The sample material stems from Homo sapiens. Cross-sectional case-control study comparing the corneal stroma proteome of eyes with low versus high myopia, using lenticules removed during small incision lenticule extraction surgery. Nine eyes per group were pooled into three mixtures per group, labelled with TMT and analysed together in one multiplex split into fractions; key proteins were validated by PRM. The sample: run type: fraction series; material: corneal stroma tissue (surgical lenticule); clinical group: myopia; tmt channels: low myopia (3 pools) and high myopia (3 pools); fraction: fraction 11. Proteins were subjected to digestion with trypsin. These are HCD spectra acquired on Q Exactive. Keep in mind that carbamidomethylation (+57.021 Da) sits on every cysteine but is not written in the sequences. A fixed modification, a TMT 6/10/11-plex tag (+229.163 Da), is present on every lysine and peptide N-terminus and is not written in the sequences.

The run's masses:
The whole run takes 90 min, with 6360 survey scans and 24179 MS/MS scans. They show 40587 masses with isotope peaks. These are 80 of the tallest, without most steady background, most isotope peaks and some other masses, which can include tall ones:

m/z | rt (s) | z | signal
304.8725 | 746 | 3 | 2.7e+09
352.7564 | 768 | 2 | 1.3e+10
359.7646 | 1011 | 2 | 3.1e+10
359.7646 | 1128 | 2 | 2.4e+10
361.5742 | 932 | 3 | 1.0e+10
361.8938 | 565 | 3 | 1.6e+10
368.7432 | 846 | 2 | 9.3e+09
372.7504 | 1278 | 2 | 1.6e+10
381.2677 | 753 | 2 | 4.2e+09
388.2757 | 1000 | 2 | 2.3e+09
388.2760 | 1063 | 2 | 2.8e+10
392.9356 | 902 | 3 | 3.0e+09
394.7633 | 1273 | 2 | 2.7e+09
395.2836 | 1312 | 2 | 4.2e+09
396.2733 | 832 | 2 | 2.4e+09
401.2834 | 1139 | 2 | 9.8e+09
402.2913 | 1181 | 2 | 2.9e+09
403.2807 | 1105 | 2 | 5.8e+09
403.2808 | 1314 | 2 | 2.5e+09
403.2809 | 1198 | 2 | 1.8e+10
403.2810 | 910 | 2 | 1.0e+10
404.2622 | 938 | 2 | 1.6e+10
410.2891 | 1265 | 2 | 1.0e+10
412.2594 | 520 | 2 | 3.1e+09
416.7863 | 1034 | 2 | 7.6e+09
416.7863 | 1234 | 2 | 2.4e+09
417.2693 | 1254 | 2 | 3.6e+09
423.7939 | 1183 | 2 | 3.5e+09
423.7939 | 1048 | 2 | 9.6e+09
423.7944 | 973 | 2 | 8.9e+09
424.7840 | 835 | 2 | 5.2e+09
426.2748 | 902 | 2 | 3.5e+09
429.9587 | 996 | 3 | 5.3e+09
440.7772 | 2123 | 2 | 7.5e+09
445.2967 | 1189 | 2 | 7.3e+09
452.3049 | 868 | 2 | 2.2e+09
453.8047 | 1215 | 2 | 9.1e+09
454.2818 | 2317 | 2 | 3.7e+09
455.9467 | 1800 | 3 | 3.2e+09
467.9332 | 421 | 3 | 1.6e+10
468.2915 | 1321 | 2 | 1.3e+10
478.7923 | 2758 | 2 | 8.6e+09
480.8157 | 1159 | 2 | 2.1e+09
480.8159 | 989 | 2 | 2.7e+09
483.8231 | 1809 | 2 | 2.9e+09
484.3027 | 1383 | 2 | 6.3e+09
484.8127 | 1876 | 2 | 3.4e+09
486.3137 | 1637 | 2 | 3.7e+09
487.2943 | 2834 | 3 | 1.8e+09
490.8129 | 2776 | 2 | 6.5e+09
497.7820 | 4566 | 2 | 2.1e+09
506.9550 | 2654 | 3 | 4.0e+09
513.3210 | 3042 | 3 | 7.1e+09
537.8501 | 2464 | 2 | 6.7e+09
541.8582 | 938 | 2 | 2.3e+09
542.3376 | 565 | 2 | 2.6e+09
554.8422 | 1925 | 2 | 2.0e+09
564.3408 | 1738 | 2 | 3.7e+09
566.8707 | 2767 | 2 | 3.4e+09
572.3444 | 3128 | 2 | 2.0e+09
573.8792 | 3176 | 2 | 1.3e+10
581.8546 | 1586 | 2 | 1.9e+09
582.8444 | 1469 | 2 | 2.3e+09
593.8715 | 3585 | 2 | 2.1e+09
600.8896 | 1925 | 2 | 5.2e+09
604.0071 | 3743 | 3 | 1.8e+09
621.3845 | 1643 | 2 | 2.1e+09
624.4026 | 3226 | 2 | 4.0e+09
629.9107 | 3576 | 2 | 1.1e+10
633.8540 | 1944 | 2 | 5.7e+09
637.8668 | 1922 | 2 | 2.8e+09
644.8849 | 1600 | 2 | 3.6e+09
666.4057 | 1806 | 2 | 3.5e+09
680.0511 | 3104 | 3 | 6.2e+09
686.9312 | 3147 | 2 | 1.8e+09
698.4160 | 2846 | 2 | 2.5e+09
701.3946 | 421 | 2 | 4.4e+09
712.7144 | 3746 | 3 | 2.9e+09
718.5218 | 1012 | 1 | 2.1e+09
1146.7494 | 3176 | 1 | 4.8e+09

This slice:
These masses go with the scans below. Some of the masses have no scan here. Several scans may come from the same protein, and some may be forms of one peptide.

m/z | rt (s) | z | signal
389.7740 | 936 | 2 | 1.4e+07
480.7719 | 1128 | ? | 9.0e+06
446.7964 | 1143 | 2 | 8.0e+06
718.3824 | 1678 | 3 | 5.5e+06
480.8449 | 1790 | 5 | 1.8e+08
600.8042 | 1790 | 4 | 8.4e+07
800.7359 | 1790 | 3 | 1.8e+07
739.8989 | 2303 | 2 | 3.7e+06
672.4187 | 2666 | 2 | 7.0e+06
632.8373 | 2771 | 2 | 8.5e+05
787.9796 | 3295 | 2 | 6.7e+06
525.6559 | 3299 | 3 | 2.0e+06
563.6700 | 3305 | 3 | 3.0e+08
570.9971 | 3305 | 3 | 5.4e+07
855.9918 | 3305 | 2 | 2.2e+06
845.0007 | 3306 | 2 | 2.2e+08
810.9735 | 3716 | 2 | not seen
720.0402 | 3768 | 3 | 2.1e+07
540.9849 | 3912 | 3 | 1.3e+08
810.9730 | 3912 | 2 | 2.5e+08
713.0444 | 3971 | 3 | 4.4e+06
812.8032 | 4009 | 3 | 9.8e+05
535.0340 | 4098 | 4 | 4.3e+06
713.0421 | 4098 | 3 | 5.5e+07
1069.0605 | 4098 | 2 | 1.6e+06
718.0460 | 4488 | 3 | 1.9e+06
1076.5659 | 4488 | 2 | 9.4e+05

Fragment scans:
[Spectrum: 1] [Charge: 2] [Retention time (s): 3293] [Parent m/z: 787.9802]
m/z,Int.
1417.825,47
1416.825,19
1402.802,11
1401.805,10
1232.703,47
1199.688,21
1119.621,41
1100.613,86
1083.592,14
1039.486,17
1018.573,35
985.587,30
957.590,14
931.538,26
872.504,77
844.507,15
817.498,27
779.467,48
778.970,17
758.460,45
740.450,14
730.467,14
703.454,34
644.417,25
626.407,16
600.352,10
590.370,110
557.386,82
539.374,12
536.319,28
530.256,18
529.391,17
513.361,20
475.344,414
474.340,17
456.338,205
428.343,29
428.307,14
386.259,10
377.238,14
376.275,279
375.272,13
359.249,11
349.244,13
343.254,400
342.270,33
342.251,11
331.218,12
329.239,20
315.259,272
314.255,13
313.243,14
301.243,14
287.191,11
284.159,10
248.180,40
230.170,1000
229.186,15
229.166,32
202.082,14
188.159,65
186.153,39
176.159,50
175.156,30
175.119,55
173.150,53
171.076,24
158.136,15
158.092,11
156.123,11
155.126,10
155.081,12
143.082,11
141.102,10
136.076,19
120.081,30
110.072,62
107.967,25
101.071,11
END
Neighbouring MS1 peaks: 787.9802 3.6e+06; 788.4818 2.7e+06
Best candidate: ILTSNNIDVK
Conf.: 0.99
Competing matches: n/a
Annotated peaks:
  230.170 whole tag
  475.344 y2
  343.254 b1
  376.275 y1
  315.259 a1
  456.338 b2
  590.370 y3
  1100.613 b8
  557.386 b3
  872.504 b6
  779.467 prec-NH3++
  1232.703 y9
  758.460 b5
  1119.621 y8
  1018.573 y7
  703.454 y4
  985.587 b7
  428.343 a2
  817.498 y5
  931.538 y6
  644.417 b4
  1199.688 b9
  529.391 a3
  778.970 prec-H2O++
  626.407 b4-H2O
  844.507 a6
  957.590 a7
  1083.592 b8-NH3
  202.082 internal SN
  740.450 b5-H2O
  730.467 a5
  539.374 b3-H2O
  359.249 y1-NH3

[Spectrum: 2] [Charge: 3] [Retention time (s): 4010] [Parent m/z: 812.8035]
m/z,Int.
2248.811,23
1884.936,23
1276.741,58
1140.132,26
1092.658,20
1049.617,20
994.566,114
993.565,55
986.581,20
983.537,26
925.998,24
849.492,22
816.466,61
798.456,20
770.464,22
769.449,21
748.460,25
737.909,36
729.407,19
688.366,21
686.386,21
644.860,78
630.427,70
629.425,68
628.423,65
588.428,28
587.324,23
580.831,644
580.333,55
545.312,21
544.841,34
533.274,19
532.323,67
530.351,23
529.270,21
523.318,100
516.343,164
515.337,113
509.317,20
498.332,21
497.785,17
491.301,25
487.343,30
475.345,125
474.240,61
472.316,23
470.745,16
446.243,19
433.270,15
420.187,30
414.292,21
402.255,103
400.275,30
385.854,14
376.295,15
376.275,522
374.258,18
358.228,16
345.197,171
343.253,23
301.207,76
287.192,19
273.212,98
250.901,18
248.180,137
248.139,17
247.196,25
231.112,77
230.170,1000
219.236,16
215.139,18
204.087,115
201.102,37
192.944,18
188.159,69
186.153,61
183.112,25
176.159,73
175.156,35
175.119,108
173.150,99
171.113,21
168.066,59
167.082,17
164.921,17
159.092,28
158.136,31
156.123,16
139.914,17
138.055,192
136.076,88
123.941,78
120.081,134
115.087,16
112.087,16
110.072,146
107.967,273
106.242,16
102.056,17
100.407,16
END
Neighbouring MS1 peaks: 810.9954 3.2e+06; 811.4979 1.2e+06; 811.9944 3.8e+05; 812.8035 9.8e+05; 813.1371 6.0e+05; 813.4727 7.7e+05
Best candidate: DELTKN(+0.98)QVSLTCLVK
Conf.: 0.98
Competing matches: n/a
Annotated peaks:
  230.170 whole tag
  580.831 b6++
  376.275 y1
  345.197 b1
  475.345 y2
  523.318 b5++
  644.860 b7++
  474.240 b2
  1276.741 y9
  737.909 b9++
  588.428 y3
  748.460 y4
  587.324 b3
  849.492 y5
  688.366 b4
  1049.617 y7
  729.407 b9-NH3++
  446.243 a2
  102.056 imm(E)

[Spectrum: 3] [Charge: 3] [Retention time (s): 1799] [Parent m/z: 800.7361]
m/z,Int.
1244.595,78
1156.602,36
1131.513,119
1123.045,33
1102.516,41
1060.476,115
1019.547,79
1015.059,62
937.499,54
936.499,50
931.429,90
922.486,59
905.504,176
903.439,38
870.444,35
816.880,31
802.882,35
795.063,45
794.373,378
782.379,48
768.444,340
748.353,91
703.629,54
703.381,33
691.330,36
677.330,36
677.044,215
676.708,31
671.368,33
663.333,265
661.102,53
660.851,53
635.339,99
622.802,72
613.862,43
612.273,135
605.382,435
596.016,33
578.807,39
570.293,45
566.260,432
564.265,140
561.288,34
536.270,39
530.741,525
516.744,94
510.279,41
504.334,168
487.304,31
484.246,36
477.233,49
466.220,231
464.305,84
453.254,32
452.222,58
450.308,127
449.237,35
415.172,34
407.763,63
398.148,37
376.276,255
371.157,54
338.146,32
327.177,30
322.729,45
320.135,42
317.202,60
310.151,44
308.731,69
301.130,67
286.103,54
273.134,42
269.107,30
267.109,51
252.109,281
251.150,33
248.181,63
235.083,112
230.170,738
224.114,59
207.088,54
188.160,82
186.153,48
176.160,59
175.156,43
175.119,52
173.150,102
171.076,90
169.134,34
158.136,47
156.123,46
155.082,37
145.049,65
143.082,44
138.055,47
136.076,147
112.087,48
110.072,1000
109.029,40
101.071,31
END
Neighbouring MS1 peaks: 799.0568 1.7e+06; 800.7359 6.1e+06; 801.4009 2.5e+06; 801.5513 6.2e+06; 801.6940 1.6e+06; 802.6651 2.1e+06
Best candidate: SCSVMHEALHNHYTQK
Conf.: 0.99
Competing matches: n/a
Annotated peaks:
  110.072 imm(H)
  230.170 whole tag
  530.741 b7++
  605.382 y3
  566.260 b8++
  794.373 b5
  768.444 y4
  252.109 internal HN
  663.333 b4
  376.276 y1
  466.220 b6++
  905.504 y5
  504.334 y2
  136.076 imm(Y)
  564.265 b3
  1131.513 b8
  1060.476 b7
  635.339 a4
  748.353 b11++
  931.429 b6
  1019.547 y6
  1244.595 b9
  622.802 b9++
  301.130 internal HY
  317.202 b1
  224.114 internal HN-CO
  267.109 internal HE
  477.233 b2
  795.063 prec-NH3+++
  570.293 y7-NH3++
  320.135 internal HEA-H2O
  273.134 internal HY-CO
  510.279 y6++
  536.270 a3
  578.807 y7++
  903.439 a6
  398.148 internal MHE
  691.330 b10++
  1156.602 y7
  449.237 a2
  415.172 internal NHY
  251.150 internal LH
  338.146 internal HEA
  453.254 y5++
  487.304 y2-NH3
  816.880 b12++
  101.071 imm(Q)
  269.107 internal MH

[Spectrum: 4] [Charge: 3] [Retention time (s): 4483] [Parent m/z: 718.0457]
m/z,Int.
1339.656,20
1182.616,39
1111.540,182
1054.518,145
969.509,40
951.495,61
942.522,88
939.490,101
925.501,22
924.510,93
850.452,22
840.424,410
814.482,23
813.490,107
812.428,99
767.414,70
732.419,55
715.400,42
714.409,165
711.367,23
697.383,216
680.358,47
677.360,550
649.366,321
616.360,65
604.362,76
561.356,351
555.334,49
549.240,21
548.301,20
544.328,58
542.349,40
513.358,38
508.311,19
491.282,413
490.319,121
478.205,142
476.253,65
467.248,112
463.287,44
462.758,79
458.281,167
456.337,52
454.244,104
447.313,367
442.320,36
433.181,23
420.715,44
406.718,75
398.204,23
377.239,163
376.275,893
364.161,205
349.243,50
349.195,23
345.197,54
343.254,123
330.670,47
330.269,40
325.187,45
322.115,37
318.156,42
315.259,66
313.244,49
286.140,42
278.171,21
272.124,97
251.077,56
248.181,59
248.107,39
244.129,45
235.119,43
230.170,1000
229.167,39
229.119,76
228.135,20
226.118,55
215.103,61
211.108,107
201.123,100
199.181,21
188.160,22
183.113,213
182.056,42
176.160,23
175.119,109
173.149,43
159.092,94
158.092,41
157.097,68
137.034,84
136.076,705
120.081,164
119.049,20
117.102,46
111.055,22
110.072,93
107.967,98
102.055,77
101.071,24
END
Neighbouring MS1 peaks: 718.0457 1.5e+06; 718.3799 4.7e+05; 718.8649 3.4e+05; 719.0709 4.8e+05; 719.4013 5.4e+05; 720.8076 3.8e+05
Best candidate: FNWYVDGVEVH(+15.99)NAK
Conf.: 0.90
Competing matches: n/a
Annotated peaks:
  230.170 whole tag
  376.275 y1
  136.076 imm(Y)
  677.360 b3
  491.282 b2
  840.424 b4
  447.313 y2
  561.356 y3
  649.366 a3
  697.383 y4-NH3
  1111.540 b7
  714.409 y4
  120.081 imm(F)
  377.239 b1
  1054.518 b6
  211.108 internal VE-H2O
  939.490 b5
  201.123 internal VE-CO
  812.428 a4
  272.124 internal VDG
  159.092 imm(W)
  110.072 imm(H)
  924.510 y6-H2O
  942.522 y6
  462.758 y6-H2O++
  102.055 imm(E)
  229.119 internal VE
  157.097 internal GV
  215.103 internal VD
  544.328 y3-NH3
  349.243 a1
  463.287 a2
  286.140 internal GVE
  349.195 y4-NH3++
  925.501 y6-NH3
  1339.656 b9

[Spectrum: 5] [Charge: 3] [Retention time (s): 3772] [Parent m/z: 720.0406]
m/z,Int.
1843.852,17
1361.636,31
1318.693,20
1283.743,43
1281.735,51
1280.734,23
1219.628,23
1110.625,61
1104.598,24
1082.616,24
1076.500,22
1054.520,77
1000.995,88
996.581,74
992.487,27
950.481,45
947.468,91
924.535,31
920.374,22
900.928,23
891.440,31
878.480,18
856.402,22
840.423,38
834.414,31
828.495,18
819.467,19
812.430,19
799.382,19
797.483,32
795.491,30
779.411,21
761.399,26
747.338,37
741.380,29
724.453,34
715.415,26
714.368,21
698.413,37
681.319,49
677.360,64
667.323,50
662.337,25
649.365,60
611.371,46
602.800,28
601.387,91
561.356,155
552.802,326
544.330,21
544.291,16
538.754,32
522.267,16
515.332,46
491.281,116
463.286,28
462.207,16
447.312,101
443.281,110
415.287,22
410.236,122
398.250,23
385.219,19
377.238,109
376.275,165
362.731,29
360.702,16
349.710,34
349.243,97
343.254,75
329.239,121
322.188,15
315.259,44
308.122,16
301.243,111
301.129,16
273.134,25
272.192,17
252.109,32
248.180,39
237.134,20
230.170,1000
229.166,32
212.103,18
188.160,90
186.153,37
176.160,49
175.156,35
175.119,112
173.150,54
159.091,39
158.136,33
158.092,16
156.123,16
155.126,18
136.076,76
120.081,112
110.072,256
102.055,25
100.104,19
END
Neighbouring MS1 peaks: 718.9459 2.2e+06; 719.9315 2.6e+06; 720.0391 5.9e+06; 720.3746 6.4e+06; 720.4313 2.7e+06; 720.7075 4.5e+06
Compared with scan 4, the neutral mass is about 5.98 Da heavier. Shared peaks include that scan's b1, b2, b3, b4, b6, y1, y2 and y3.
Best candidate: FNWYVDGVEVHNAK plus a sodium ion in place of a proton (+21.982 Da), site not determined
Conf.: 0.90
Competing matches: n/a
Annotated peaks:
  230.170 whole tag
  552.802 y8++
  110.072 imm(H)
  376.275 y1
  561.356 y3
  491.281 b2
  120.081 imm(F)
  377.238 b1
  447.312 y2
  349.243 a1
  1054.520 b6
  136.076 imm(Y)
  677.360 b3
  649.365 a3
  159.091 imm(W)
  840.423 b4
  698.413 y4
  349.710 y4++
  797.483 y5
  891.440 y13++
  834.414 y12++
  1361.636 b9
  741.380 y11++
  463.286 a2
  1104.598 y8
  1219.628 y9
  856.402 b12++
  544.330 y3-NH3
  714.368 prec-NH3+++
  1318.693 y10
  799.382 b11++
  812.430 a4
  308.122 internal GVE(+21.98)
  544.291 y8-NH3++

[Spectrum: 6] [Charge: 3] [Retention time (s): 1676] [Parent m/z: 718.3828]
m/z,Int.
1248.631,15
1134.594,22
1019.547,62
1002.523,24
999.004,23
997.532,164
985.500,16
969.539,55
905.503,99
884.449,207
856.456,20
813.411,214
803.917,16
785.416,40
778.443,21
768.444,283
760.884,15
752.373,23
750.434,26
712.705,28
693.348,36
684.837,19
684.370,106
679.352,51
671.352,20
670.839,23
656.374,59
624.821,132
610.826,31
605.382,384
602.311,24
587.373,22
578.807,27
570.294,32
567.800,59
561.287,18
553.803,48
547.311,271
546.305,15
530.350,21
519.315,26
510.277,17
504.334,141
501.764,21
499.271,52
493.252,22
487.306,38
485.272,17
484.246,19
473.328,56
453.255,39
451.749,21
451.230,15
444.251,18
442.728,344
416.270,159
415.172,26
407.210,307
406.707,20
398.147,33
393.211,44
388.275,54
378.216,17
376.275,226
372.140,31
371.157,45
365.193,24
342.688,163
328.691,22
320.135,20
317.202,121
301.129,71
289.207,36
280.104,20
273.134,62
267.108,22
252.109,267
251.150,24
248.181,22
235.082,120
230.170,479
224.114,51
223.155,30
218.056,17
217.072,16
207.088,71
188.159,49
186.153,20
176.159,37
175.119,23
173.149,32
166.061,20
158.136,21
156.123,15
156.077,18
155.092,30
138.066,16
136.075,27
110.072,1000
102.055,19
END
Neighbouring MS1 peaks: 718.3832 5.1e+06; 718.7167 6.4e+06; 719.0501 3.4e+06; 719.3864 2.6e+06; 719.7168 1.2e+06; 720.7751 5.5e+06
Relative to scan 3, the neutral mass is about 247.06 Da lighter. The peaks in common include that scan's y2, y3, y4, y5, y5++, y6, y6++ and y7++. Shifted by that mass, divided by the ion's charge: scan 3's b4 to 416.270 (b2 here), b5 to 547.311 (b3 here), b6 to 684.370 (b4 here), b6++ to 342.688 (b4++ here), b7 to 813.411 (b5 here).
Best candidate: SVMHEALHNHYTQK
Conf.: 0.99
Competing matches: n/a
Annotated peaks:
  110.072 imm(H)
  230.170 whole tag
  605.382 y3
  442.728 b6++
  407.210 b5++
  768.444 y4
  547.311 b3
  252.109 internal HN
  376.275 y1
  813.411 b5
  884.449 b6
  997.532 b7
  342.688 b4++
  416.270 b2
  504.334 y2
  624.821 b9++
  317.202 b1
  684.370 b4
  905.503 y5
  301.129 internal HY
  273.134 internal HY-CO
  1019.547 y6
  656.374 a4
  567.800 b8++
  969.539 a7
  388.275 a2
  499.271 b7++
  224.114 internal HN-CO
  785.416 a5
  453.255 y5++
  487.306 y2-NH3
  693.348 b10++
  289.207 a1
  398.147 internal MHE
  570.294 y7-NH3++
  223.155 internal LH-CO
  712.705 prec-NH3+++
  578.807 y7++
  136.075 imm(Y)
  519.315 a3
  750.434 y4-H2O
  415.172 internal NHY
  251.150 internal LH
  1002.523 y6-NH3
  365.193 internal LHN
  1134.594 b8
  587.373 y3-H2O
  267.108 internal HE
  501.764 y6-NH3++
  856.456 a6
  684.837 b10-NH3++
  102.055 imm(E)
  444.251 y5-H2O++
  510.277 y6++
  803.917 y11++
  1248.631 b9
  451.230 internal HEAL

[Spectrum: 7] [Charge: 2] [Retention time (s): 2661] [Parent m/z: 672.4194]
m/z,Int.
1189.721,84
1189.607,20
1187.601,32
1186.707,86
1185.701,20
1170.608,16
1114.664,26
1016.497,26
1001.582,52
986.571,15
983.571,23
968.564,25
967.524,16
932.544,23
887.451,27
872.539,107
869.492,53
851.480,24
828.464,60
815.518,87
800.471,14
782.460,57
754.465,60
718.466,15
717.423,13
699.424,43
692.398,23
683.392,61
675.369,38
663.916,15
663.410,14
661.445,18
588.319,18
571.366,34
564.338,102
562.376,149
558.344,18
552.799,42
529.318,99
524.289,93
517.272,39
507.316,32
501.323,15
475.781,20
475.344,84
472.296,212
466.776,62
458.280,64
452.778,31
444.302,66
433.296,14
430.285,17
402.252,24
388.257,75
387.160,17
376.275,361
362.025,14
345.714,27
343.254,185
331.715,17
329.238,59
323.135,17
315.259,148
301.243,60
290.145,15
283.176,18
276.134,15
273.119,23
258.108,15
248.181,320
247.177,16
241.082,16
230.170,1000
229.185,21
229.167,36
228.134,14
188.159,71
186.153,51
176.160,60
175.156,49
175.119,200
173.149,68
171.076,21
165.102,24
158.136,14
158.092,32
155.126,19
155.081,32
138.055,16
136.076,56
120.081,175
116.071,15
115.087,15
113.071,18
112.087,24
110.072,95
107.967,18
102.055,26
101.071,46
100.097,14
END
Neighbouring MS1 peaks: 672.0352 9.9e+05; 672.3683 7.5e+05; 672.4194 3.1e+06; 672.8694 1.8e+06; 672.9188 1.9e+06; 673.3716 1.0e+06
Best candidate: IENITAPK
Conf.: 0.95
Competing matches: n/a
Annotated peaks:
  230.170 whole tag
  376.275 y1
  472.296 b2
  343.254 b1
  315.259 a1
  872.539 y6
  444.302 a2
  782.460 b5-H2O
  1001.582 y7
  699.424 b4
  102.055 imm(E)
  968.564 b7
  983.571 y7-H2O
  558.344 a3
  663.916 prec-H2O++ isotope
  800.471 b5
  663.410 prec-H2O++

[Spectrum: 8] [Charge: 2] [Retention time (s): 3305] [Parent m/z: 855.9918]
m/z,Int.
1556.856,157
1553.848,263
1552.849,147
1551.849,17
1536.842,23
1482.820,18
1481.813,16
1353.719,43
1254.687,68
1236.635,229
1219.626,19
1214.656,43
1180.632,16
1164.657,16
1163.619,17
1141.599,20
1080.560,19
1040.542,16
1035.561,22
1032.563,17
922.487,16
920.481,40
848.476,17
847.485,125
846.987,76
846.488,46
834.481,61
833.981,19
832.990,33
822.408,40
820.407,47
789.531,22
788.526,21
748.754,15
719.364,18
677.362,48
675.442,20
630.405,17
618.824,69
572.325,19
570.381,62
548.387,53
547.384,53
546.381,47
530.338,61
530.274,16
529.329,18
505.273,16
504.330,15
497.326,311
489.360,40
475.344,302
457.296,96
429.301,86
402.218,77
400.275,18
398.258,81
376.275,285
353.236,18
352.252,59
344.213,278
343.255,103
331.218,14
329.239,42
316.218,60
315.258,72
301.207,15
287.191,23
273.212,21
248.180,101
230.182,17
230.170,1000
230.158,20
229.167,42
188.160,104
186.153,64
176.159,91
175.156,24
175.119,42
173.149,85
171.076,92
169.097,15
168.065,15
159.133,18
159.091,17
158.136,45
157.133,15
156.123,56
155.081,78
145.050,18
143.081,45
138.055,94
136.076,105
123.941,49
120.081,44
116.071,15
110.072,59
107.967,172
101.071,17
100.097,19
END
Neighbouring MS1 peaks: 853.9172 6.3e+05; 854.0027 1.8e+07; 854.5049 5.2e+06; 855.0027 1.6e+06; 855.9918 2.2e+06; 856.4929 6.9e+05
Relative to scan 1, the neutral mass is about 136.02 Da heavier. Recurring here: that scan's y1 and y2. Shifted by that mass: that scan's b8 to 1236.635 (b9 here).
Best candidate: NILTSNNIDVK and a sodium ion in place of a proton (+21.982 Da), position not fixed by the fragments
Conf.: 0.90
Competing matches: n/a
Annotated peaks:
  230.170 whole tag
  475.344 y2
  376.275 y1
  344.213 b1
  1236.635 b9
  847.485 prec-NH3++
  457.296 b2
  429.301 a2
  846.987 prec-H2O++
  1254.687 y9
  570.381 b3
  316.218 a1
  1141.599 y8

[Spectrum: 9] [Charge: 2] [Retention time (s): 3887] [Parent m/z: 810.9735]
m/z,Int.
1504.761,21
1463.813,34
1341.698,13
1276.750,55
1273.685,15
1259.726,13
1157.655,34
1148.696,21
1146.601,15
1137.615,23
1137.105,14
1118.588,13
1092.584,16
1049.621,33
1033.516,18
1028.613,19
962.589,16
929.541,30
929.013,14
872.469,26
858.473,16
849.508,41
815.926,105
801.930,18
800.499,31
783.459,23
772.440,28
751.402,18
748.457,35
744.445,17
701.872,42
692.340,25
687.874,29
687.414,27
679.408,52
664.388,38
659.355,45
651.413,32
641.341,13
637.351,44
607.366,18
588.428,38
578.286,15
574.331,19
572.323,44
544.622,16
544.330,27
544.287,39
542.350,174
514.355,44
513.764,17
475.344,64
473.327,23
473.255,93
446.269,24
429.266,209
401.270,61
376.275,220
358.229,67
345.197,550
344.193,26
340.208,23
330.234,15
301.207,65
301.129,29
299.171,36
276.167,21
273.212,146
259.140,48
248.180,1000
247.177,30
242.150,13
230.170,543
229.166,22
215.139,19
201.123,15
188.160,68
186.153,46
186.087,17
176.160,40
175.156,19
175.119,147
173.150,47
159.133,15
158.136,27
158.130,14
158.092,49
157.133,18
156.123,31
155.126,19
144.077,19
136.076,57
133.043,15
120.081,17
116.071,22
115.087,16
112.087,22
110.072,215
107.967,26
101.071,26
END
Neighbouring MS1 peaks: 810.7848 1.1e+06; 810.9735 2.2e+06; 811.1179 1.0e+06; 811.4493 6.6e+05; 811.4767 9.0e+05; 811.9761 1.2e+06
Relative to scan 2, the neutral mass is about 815.46 Da lighter. Recurring here: that scan's y1, y2, y3, y4, y5, y7 and y9.
Best candidate: N(+0.98)QVSLTCLVK
Conf.: 0.99
Competing matches: n/a
Annotated peaks:
  345.197 b1
  230.170 whole tag
  376.275 y1
  473.255 b2
  475.344 y2
  1276.750 y9
  659.355 b4
  572.323 b3
  849.508 y5
  588.428 y3
  748.457 y4
  1049.621 y7
  772.440 b5
  544.330 a3
  101.071 imm(Q)
  1148.696 y8
  1033.516 b7
  744.445 a5
  962.589 y6
  1146.601 b8
  133.043 imm(C(cam))
  641.341 b4-H2O
  1259.726 y9-NH3

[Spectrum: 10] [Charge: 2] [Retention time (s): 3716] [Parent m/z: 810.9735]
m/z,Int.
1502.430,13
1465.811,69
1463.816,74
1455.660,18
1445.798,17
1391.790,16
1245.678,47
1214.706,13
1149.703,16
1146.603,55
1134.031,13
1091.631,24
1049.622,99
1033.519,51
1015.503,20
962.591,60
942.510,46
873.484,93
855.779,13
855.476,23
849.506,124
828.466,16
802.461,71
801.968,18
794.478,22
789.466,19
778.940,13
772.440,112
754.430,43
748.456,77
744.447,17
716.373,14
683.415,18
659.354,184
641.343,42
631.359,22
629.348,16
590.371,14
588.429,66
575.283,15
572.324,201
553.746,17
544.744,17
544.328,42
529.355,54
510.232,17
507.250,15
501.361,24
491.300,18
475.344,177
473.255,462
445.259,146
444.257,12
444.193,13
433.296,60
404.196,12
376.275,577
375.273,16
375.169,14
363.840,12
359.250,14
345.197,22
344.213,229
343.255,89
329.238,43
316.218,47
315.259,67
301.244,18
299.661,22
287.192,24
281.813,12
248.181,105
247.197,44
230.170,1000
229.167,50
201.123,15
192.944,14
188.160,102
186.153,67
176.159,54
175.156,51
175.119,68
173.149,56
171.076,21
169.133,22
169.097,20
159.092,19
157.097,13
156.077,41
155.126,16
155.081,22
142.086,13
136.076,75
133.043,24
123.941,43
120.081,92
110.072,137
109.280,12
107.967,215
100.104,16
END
The same precursor as scan 9, but 3 min earlier. A modification may sit on another residue here, which would move the fragments between the two sites. Recurring here: scan 9's b8, y1, y2, y3, y4, y5, y6 and y7.
Best candidate: NQ(+0.98)VSLTCLVK
Conf.: 0.75
Competing matches: N(+0.98)QVSLTCLVK, probability 0.25
Annotated peaks under the best match:
  230.170 whole tag
  376.275 y1
  473.255 b2
  344.213 b1
  572.324 b3
  659.354 b4
  475.344 y2
  445.259 a2
  849.506 y5
  772.440 b5
  1049.622 y7
  873.484 b6
  748.456 y4
  802.461 prec-NH3++
  588.429 y3
  962.591 y6
  1146.603 b8
  1033.519 b7
  316.218 a1
  1245.678 b9
  754.430 b5-H2O
  641.343 b4-H2O
  544.328 a3
  133.043 imm(C(cam))
  855.476 b6-H2O
  631.359 a4
  1015.503 b7-H2O
  801.968 prec-H2O++
  744.447 a5
  201.123 internal SL
  375.169 internal LTC
  359.250 y1-NH3

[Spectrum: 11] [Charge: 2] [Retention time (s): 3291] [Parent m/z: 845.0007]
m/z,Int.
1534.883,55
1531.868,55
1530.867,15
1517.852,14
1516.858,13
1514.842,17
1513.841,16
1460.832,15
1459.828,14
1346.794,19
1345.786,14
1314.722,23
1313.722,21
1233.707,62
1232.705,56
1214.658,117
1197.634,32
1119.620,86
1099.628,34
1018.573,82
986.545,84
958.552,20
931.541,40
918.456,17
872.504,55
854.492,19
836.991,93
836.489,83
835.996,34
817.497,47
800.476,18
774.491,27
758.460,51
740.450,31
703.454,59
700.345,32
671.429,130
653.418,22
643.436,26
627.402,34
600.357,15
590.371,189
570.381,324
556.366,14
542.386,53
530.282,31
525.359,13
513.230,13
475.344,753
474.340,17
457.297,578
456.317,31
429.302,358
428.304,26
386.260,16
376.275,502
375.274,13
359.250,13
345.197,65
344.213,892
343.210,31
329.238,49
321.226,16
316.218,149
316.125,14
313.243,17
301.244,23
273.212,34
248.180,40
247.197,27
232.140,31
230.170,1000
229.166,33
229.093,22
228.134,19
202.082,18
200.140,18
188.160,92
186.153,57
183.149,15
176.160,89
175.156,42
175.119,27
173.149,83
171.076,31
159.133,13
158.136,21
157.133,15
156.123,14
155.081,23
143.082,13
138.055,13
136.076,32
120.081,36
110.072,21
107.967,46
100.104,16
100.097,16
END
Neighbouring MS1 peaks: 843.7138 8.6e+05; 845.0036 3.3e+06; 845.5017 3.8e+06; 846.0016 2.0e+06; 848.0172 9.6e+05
Relative to scan 8, the neutral mass is about 21.98 Da lighter. Recurring here: scan 8's b1, b2, b3, y1 and y2. Moved by the same mass: scan 8's b9 to 1214.658, y8 to 1119.620, y9 to 1232.705.
Best candidate: NILTSNNIDVK
Conf.: 0.99
Competing matches: n/a
Annotated peaks:
  230.170 whole tag
  344.213 b1
  475.344 y2
  457.297 b2
  376.275 y1
  429.302 a2
  570.381 b3
  590.371 y3
  316.218 a1
  671.429 b4
  1214.658 b9
  836.991 prec-NH3++ isotope
  1119.620 y8
  986.545 b7
  836.489 prec-NH3++
  1018.573 y7
  1233.707 y9 isotope
  703.454 y4
  1232.705 y9
  872.504 b6
  542.386 a3
  758.460 b5
  817.497 y5
  931.541 y6
  1099.628 b8
  835.996 prec-H2O++
  1197.634 b9-NH3
  740.450 b5-H2O
  643.436 a4
  1314.722 b10 isotope
  229.093 internal NN
  653.418 b4-H2O
  1313.722 b10
  958.552 a7
  1346.794 y10 isotope
  228.134 internal NI
  854.492 b6-H2O
  202.082 internal SN
  800.476 y5-NH3
  200.140 internal NI-CO
  316.125 internal SNN
  1345.786 y10
  359.250 y1-NH3

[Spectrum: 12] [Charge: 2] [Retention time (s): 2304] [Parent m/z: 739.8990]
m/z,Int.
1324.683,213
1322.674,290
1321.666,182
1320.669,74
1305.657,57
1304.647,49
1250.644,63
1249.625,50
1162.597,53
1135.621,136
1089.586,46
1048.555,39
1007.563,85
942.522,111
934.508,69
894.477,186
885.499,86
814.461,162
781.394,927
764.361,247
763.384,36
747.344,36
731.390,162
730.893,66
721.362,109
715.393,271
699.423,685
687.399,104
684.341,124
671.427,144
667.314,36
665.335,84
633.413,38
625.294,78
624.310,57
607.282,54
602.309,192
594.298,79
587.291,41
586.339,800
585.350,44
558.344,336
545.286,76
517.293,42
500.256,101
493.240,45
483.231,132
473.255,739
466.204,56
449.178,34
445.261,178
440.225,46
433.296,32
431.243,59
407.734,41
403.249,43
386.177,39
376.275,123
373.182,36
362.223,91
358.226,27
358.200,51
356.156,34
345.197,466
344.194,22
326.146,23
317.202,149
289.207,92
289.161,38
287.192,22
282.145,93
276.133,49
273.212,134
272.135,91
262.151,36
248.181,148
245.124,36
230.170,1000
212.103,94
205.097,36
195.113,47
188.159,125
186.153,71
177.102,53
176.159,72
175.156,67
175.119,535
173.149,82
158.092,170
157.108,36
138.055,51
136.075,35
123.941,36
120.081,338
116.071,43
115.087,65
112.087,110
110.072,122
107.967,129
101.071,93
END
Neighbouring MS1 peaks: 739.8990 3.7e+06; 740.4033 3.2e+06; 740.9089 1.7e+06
Best candidate: SNNGLVAGFQSR
Conf.: 0.99
Competing matches: n/a
Annotated peaks:
  230.170 whole tag
  175.119 y1
  120.081 imm(F)
  715.393 b5
  602.309 b4
  158.092 y1-NH3
  814.461 b6
  731.390 prec-NH3++
  317.202 b1
  942.522 b8
  112.087 imm(R-NH3)
  687.399 a5
  101.071 imm(Q)
  289.207 a1
  885.499 b7
  665.335 y6
  594.298 y5
  545.286 b3
  934.508 y9
  730.893 prec-H2O++
  431.243 b2
  1162.597 y11
  276.133 internal AGF
  1089.586 b9
  403.249 a2
  517.293 a3
  1048.555 y10
  157.108 y1-H2O
  262.151 y2
  373.182 y3-NH3
  245.124 y2-NH3

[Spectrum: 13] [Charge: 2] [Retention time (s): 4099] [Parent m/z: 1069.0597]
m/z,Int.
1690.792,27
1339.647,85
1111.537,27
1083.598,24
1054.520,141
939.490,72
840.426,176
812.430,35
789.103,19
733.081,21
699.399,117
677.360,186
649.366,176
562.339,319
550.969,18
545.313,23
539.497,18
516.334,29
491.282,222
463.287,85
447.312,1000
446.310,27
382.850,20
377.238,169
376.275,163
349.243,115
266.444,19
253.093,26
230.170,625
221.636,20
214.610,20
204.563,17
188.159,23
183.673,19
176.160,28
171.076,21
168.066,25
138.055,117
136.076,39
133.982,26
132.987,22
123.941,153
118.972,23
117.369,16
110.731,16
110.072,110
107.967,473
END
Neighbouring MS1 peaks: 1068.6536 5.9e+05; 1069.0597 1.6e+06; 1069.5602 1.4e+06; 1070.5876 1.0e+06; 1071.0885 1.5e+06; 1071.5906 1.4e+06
Against scan 4, the neutral mass is about 15.01 Da lighter. The peaks in common include scan 4's b3, b4, b5, b6, b7, b9, y1 and y2. Shifted by that mass: that scan's y4 to 699.399.
Best candidate: FNWYVDGVEVHN(+0.98)AK
Conf.: 0.99
Competing matches: n/a
Annotated peaks:
  447.312 y2
  230.170 whole tag
  562.339 y3
  491.282 b2
  677.360 b3
  840.426 b4
  649.366 a3
  377.238 b1
  376.275 y1
  1054.520 b6
  699.399 y4
  349.243 a1
  110.072 imm(H)
  463.287 a2
  1339.647 b9
  939.490 b5
  136.076 imm(Y)
  812.430 a4
  1690.792 b12
  1111.537 b7
  253.093 internal HN(+0.98)
  1083.598 y8
  545.313 y3-NH3

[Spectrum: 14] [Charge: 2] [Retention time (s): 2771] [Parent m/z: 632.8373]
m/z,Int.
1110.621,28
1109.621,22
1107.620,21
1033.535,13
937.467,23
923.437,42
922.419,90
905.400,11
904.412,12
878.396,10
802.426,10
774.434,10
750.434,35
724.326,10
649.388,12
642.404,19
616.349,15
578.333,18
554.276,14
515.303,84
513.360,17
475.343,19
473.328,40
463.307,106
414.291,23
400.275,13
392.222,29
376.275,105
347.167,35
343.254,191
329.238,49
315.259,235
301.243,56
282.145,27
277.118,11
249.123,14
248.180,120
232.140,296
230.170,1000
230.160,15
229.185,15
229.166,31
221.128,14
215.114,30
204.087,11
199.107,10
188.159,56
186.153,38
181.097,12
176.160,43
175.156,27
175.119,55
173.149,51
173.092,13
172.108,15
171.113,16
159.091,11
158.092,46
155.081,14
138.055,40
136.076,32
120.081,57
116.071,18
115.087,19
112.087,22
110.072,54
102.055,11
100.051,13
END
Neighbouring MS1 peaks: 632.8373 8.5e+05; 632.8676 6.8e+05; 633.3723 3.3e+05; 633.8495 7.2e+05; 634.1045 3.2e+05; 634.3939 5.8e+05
Best candidate: IPTTFEN(+0.98)GR
Conf.: 0.99
Competing matches: n/a
Annotated peaks:
  230.170 whole tag
  232.140 y2
  315.259 a1
  343.254 b1
  922.419 y8
  120.081 imm(F)
  175.119 y1
  158.092 y1-NH3
  347.167 y3
  215.114 y2-NH3
  112.087 imm(R-NH3)
  642.404 b4
  513.360 a3
  1033.535 b7
  904.412 y8-H2O
  905.400 y8-NH3
  102.055 imm(E)
  724.326 y6

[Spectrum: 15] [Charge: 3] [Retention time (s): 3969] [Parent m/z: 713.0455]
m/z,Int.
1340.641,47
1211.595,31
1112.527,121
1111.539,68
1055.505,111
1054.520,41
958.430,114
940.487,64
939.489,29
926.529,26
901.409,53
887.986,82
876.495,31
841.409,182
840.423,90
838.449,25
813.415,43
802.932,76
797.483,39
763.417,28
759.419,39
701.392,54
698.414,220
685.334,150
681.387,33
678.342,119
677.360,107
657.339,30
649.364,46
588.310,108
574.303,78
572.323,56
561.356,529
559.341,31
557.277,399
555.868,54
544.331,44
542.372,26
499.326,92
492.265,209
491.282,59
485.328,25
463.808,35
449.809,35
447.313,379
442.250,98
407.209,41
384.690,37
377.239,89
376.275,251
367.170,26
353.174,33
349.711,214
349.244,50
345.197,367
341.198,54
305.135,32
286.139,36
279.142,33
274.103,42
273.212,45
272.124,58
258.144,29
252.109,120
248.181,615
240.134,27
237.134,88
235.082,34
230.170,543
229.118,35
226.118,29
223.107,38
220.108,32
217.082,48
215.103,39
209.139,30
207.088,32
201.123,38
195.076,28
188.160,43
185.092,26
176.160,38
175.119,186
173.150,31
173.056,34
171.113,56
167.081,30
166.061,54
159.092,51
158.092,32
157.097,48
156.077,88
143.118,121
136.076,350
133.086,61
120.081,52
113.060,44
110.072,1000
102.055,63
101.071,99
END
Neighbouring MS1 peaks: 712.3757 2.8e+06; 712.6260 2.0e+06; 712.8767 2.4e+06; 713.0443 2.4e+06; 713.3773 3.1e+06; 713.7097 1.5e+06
Same neutral mass as scan 13, at another charge, but 2 min earlier. A modification may sit on another residue here, which would move the fragments between the two sites. The peaks in common include that scan's b1, y1 and y2.
Best candidate: FN(+0.98)WYVDGVEVHNAK
Conf.: 0.95
Competing matches: n/a
Annotated peaks:
  110.072 imm(H)
  230.170 whole tag
  561.356 y3
  447.313 y2
  136.076 imm(Y)
  376.275 y1
  698.414 y4
  349.711 y4++
  492.265 b2
  841.409 b4
  1112.527 b7
  252.109 internal HN
  678.342 b3
  1055.505 b6
  377.239 b1
  237.134 internal VH
  102.055 imm(E)
  272.124 internal VDG
  341.198 y4-NH3++
  120.081 imm(F)
  159.092 imm(W)
  349.244 a1
  157.097 internal GV
  1340.641 b9
  544.331 y3-NH3
  813.415 a4
  797.483 y5
  215.103 internal VD
  201.123 internal VE-CO
  286.139 internal GVE
  229.118 internal VE
  173.056 internal DG
  681.387 y4-NH3
  1211.595 b8
  209.139 internal VH-CO
  926.529 y6

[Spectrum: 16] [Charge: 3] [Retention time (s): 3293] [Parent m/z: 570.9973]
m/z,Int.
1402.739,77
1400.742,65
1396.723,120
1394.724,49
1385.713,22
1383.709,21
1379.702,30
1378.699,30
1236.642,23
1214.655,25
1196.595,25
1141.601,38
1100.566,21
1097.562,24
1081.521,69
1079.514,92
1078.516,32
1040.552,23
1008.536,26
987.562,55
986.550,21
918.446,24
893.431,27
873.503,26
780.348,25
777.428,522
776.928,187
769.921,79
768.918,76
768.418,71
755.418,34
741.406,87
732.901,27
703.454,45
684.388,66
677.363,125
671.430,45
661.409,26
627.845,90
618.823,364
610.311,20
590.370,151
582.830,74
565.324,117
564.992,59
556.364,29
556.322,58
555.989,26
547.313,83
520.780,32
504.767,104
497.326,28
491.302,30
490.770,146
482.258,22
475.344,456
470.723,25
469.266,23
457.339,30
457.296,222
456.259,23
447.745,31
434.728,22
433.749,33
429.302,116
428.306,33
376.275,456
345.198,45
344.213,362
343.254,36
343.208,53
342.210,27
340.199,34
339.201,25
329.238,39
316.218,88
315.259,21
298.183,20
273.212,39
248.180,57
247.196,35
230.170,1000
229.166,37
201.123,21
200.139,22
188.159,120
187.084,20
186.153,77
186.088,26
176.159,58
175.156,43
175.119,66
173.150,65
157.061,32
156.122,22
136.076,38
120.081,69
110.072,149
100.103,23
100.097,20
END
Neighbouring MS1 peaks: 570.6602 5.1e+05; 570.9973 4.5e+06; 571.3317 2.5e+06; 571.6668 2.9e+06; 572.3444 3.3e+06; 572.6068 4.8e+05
The same neutral mass and time as scan 8, whose b2, b9, y2 and y8 recur. So it is probably the same peptide, though this scan can't settle it alone.
Best candidate: unassigned

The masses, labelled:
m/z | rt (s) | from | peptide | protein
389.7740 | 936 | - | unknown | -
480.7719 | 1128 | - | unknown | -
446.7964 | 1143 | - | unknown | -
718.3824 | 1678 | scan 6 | SVMHEALHNHYTQK | Immunoglobulin gamma-1 heavy chain (P0DOX5) (or a close relative)
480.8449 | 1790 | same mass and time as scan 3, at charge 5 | SCSVMHEALHNHYTQK | Immunoglobulin gamma-1 heavy chain (P0DOX5) (or a close relative)
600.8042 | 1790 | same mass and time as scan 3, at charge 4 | SCSVMHEALHNHYTQK | Immunoglobulin gamma-1 heavy chain (P0DOX5) (or a close relative)
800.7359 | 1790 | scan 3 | SCSVMHEALHNHYTQK | Immunoglobulin gamma-1 heavy chain (P0DOX5) (or a close relative)
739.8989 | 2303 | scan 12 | SNNGLVAGFQSR | DPT
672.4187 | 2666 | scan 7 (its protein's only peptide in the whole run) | IENITAPK | PAMR1 (rests on one peptide)
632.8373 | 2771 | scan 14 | IPTTFEN(+0.98)GR | APOD
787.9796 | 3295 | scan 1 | ILTSNNIDVK | APOD
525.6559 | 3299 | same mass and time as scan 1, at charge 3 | ILTSNNIDVK | APOD
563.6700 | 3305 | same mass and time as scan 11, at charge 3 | NILTSNNIDVK | APOD
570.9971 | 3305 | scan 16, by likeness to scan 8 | NILTSNNIDVK, carrying a sodium ion in place of a proton (+21.982 Da) at an undetermined site | APOD
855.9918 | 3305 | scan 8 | NILTSNNIDVK, carrying a sodium ion in place of a proton (+21.982 Da) at an undetermined site | APOD
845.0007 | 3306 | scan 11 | NILTSNNIDVK | APOD
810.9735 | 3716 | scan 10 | NQ(+0.98)VSLTCLVK (site uncertain) | Immunoglobulin gamma-1 heavy chain (P0DOX5) (or a close relative)
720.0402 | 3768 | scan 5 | FNWYVDGVEVHNAK + a sodium ion in place of a proton (+21.982 Da) (site open) | Immunoglobulin gamma-1 heavy chain (P0DOX5) (or a close relative)
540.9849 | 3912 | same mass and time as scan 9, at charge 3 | N(+0.98)QVSLTCLVK | Immunoglobulin gamma-1 heavy chain (P0DOX5) (or a close relative)
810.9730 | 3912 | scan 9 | N(+0.98)QVSLTCLVK | Immunoglobulin gamma-1 heavy chain (P0DOX5) (or a close relative)
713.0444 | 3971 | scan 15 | FN(+0.98)WYVDGVEVHNAK | Immunoglobulin gamma-1 heavy chain (P0DOX5) (or a close relative)
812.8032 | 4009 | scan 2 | DELTKN(+0.98)QVSLTCLVK | Immunoglobulin gamma-1 heavy chain (P0DOX5) (or a close relative)
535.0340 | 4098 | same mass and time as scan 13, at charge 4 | FNWYVDGVEVHN(+0.98)AK | Immunoglobulin gamma-1 heavy chain (P0DOX5) (or a close relative)
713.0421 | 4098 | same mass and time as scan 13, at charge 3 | FNWYVDGVEVHN(+0.98)AK | Immunoglobulin gamma-1 heavy chain (P0DOX5) (or a close relative)
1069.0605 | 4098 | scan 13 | FNWYVDGVEVHN(+0.98)AK | Immunoglobulin gamma-1 heavy chain (P0DOX5) (or a close relative)
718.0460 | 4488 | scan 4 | FNWYVDGVEVH(+15.99)NAK | Immunoglobulin gamma-1 heavy chain (P0DOX5) (or a close relative)
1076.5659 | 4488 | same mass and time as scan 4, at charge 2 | FNWYVDGVEVH(+15.99)NAK | Immunoglobulin gamma-1 heavy chain (P0DOX5) (or a close relative)

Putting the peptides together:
- Scans 1, 8, 11 and 14: 3 peptides of Apolipoprotein D (APOD, P05090). These scans cover residues 52-60 and 165-175 of its 189 residues.
- Scans 2, 3, 4, 5, 6, 9, 10, 13 and 15: 5 peptides of Immunoglobulin gamma-1 heavy chain (P0DOX5). These scans cover residues 277-290, 358-372 and 426-441 of its 449 residues. Each could also come from a close relative.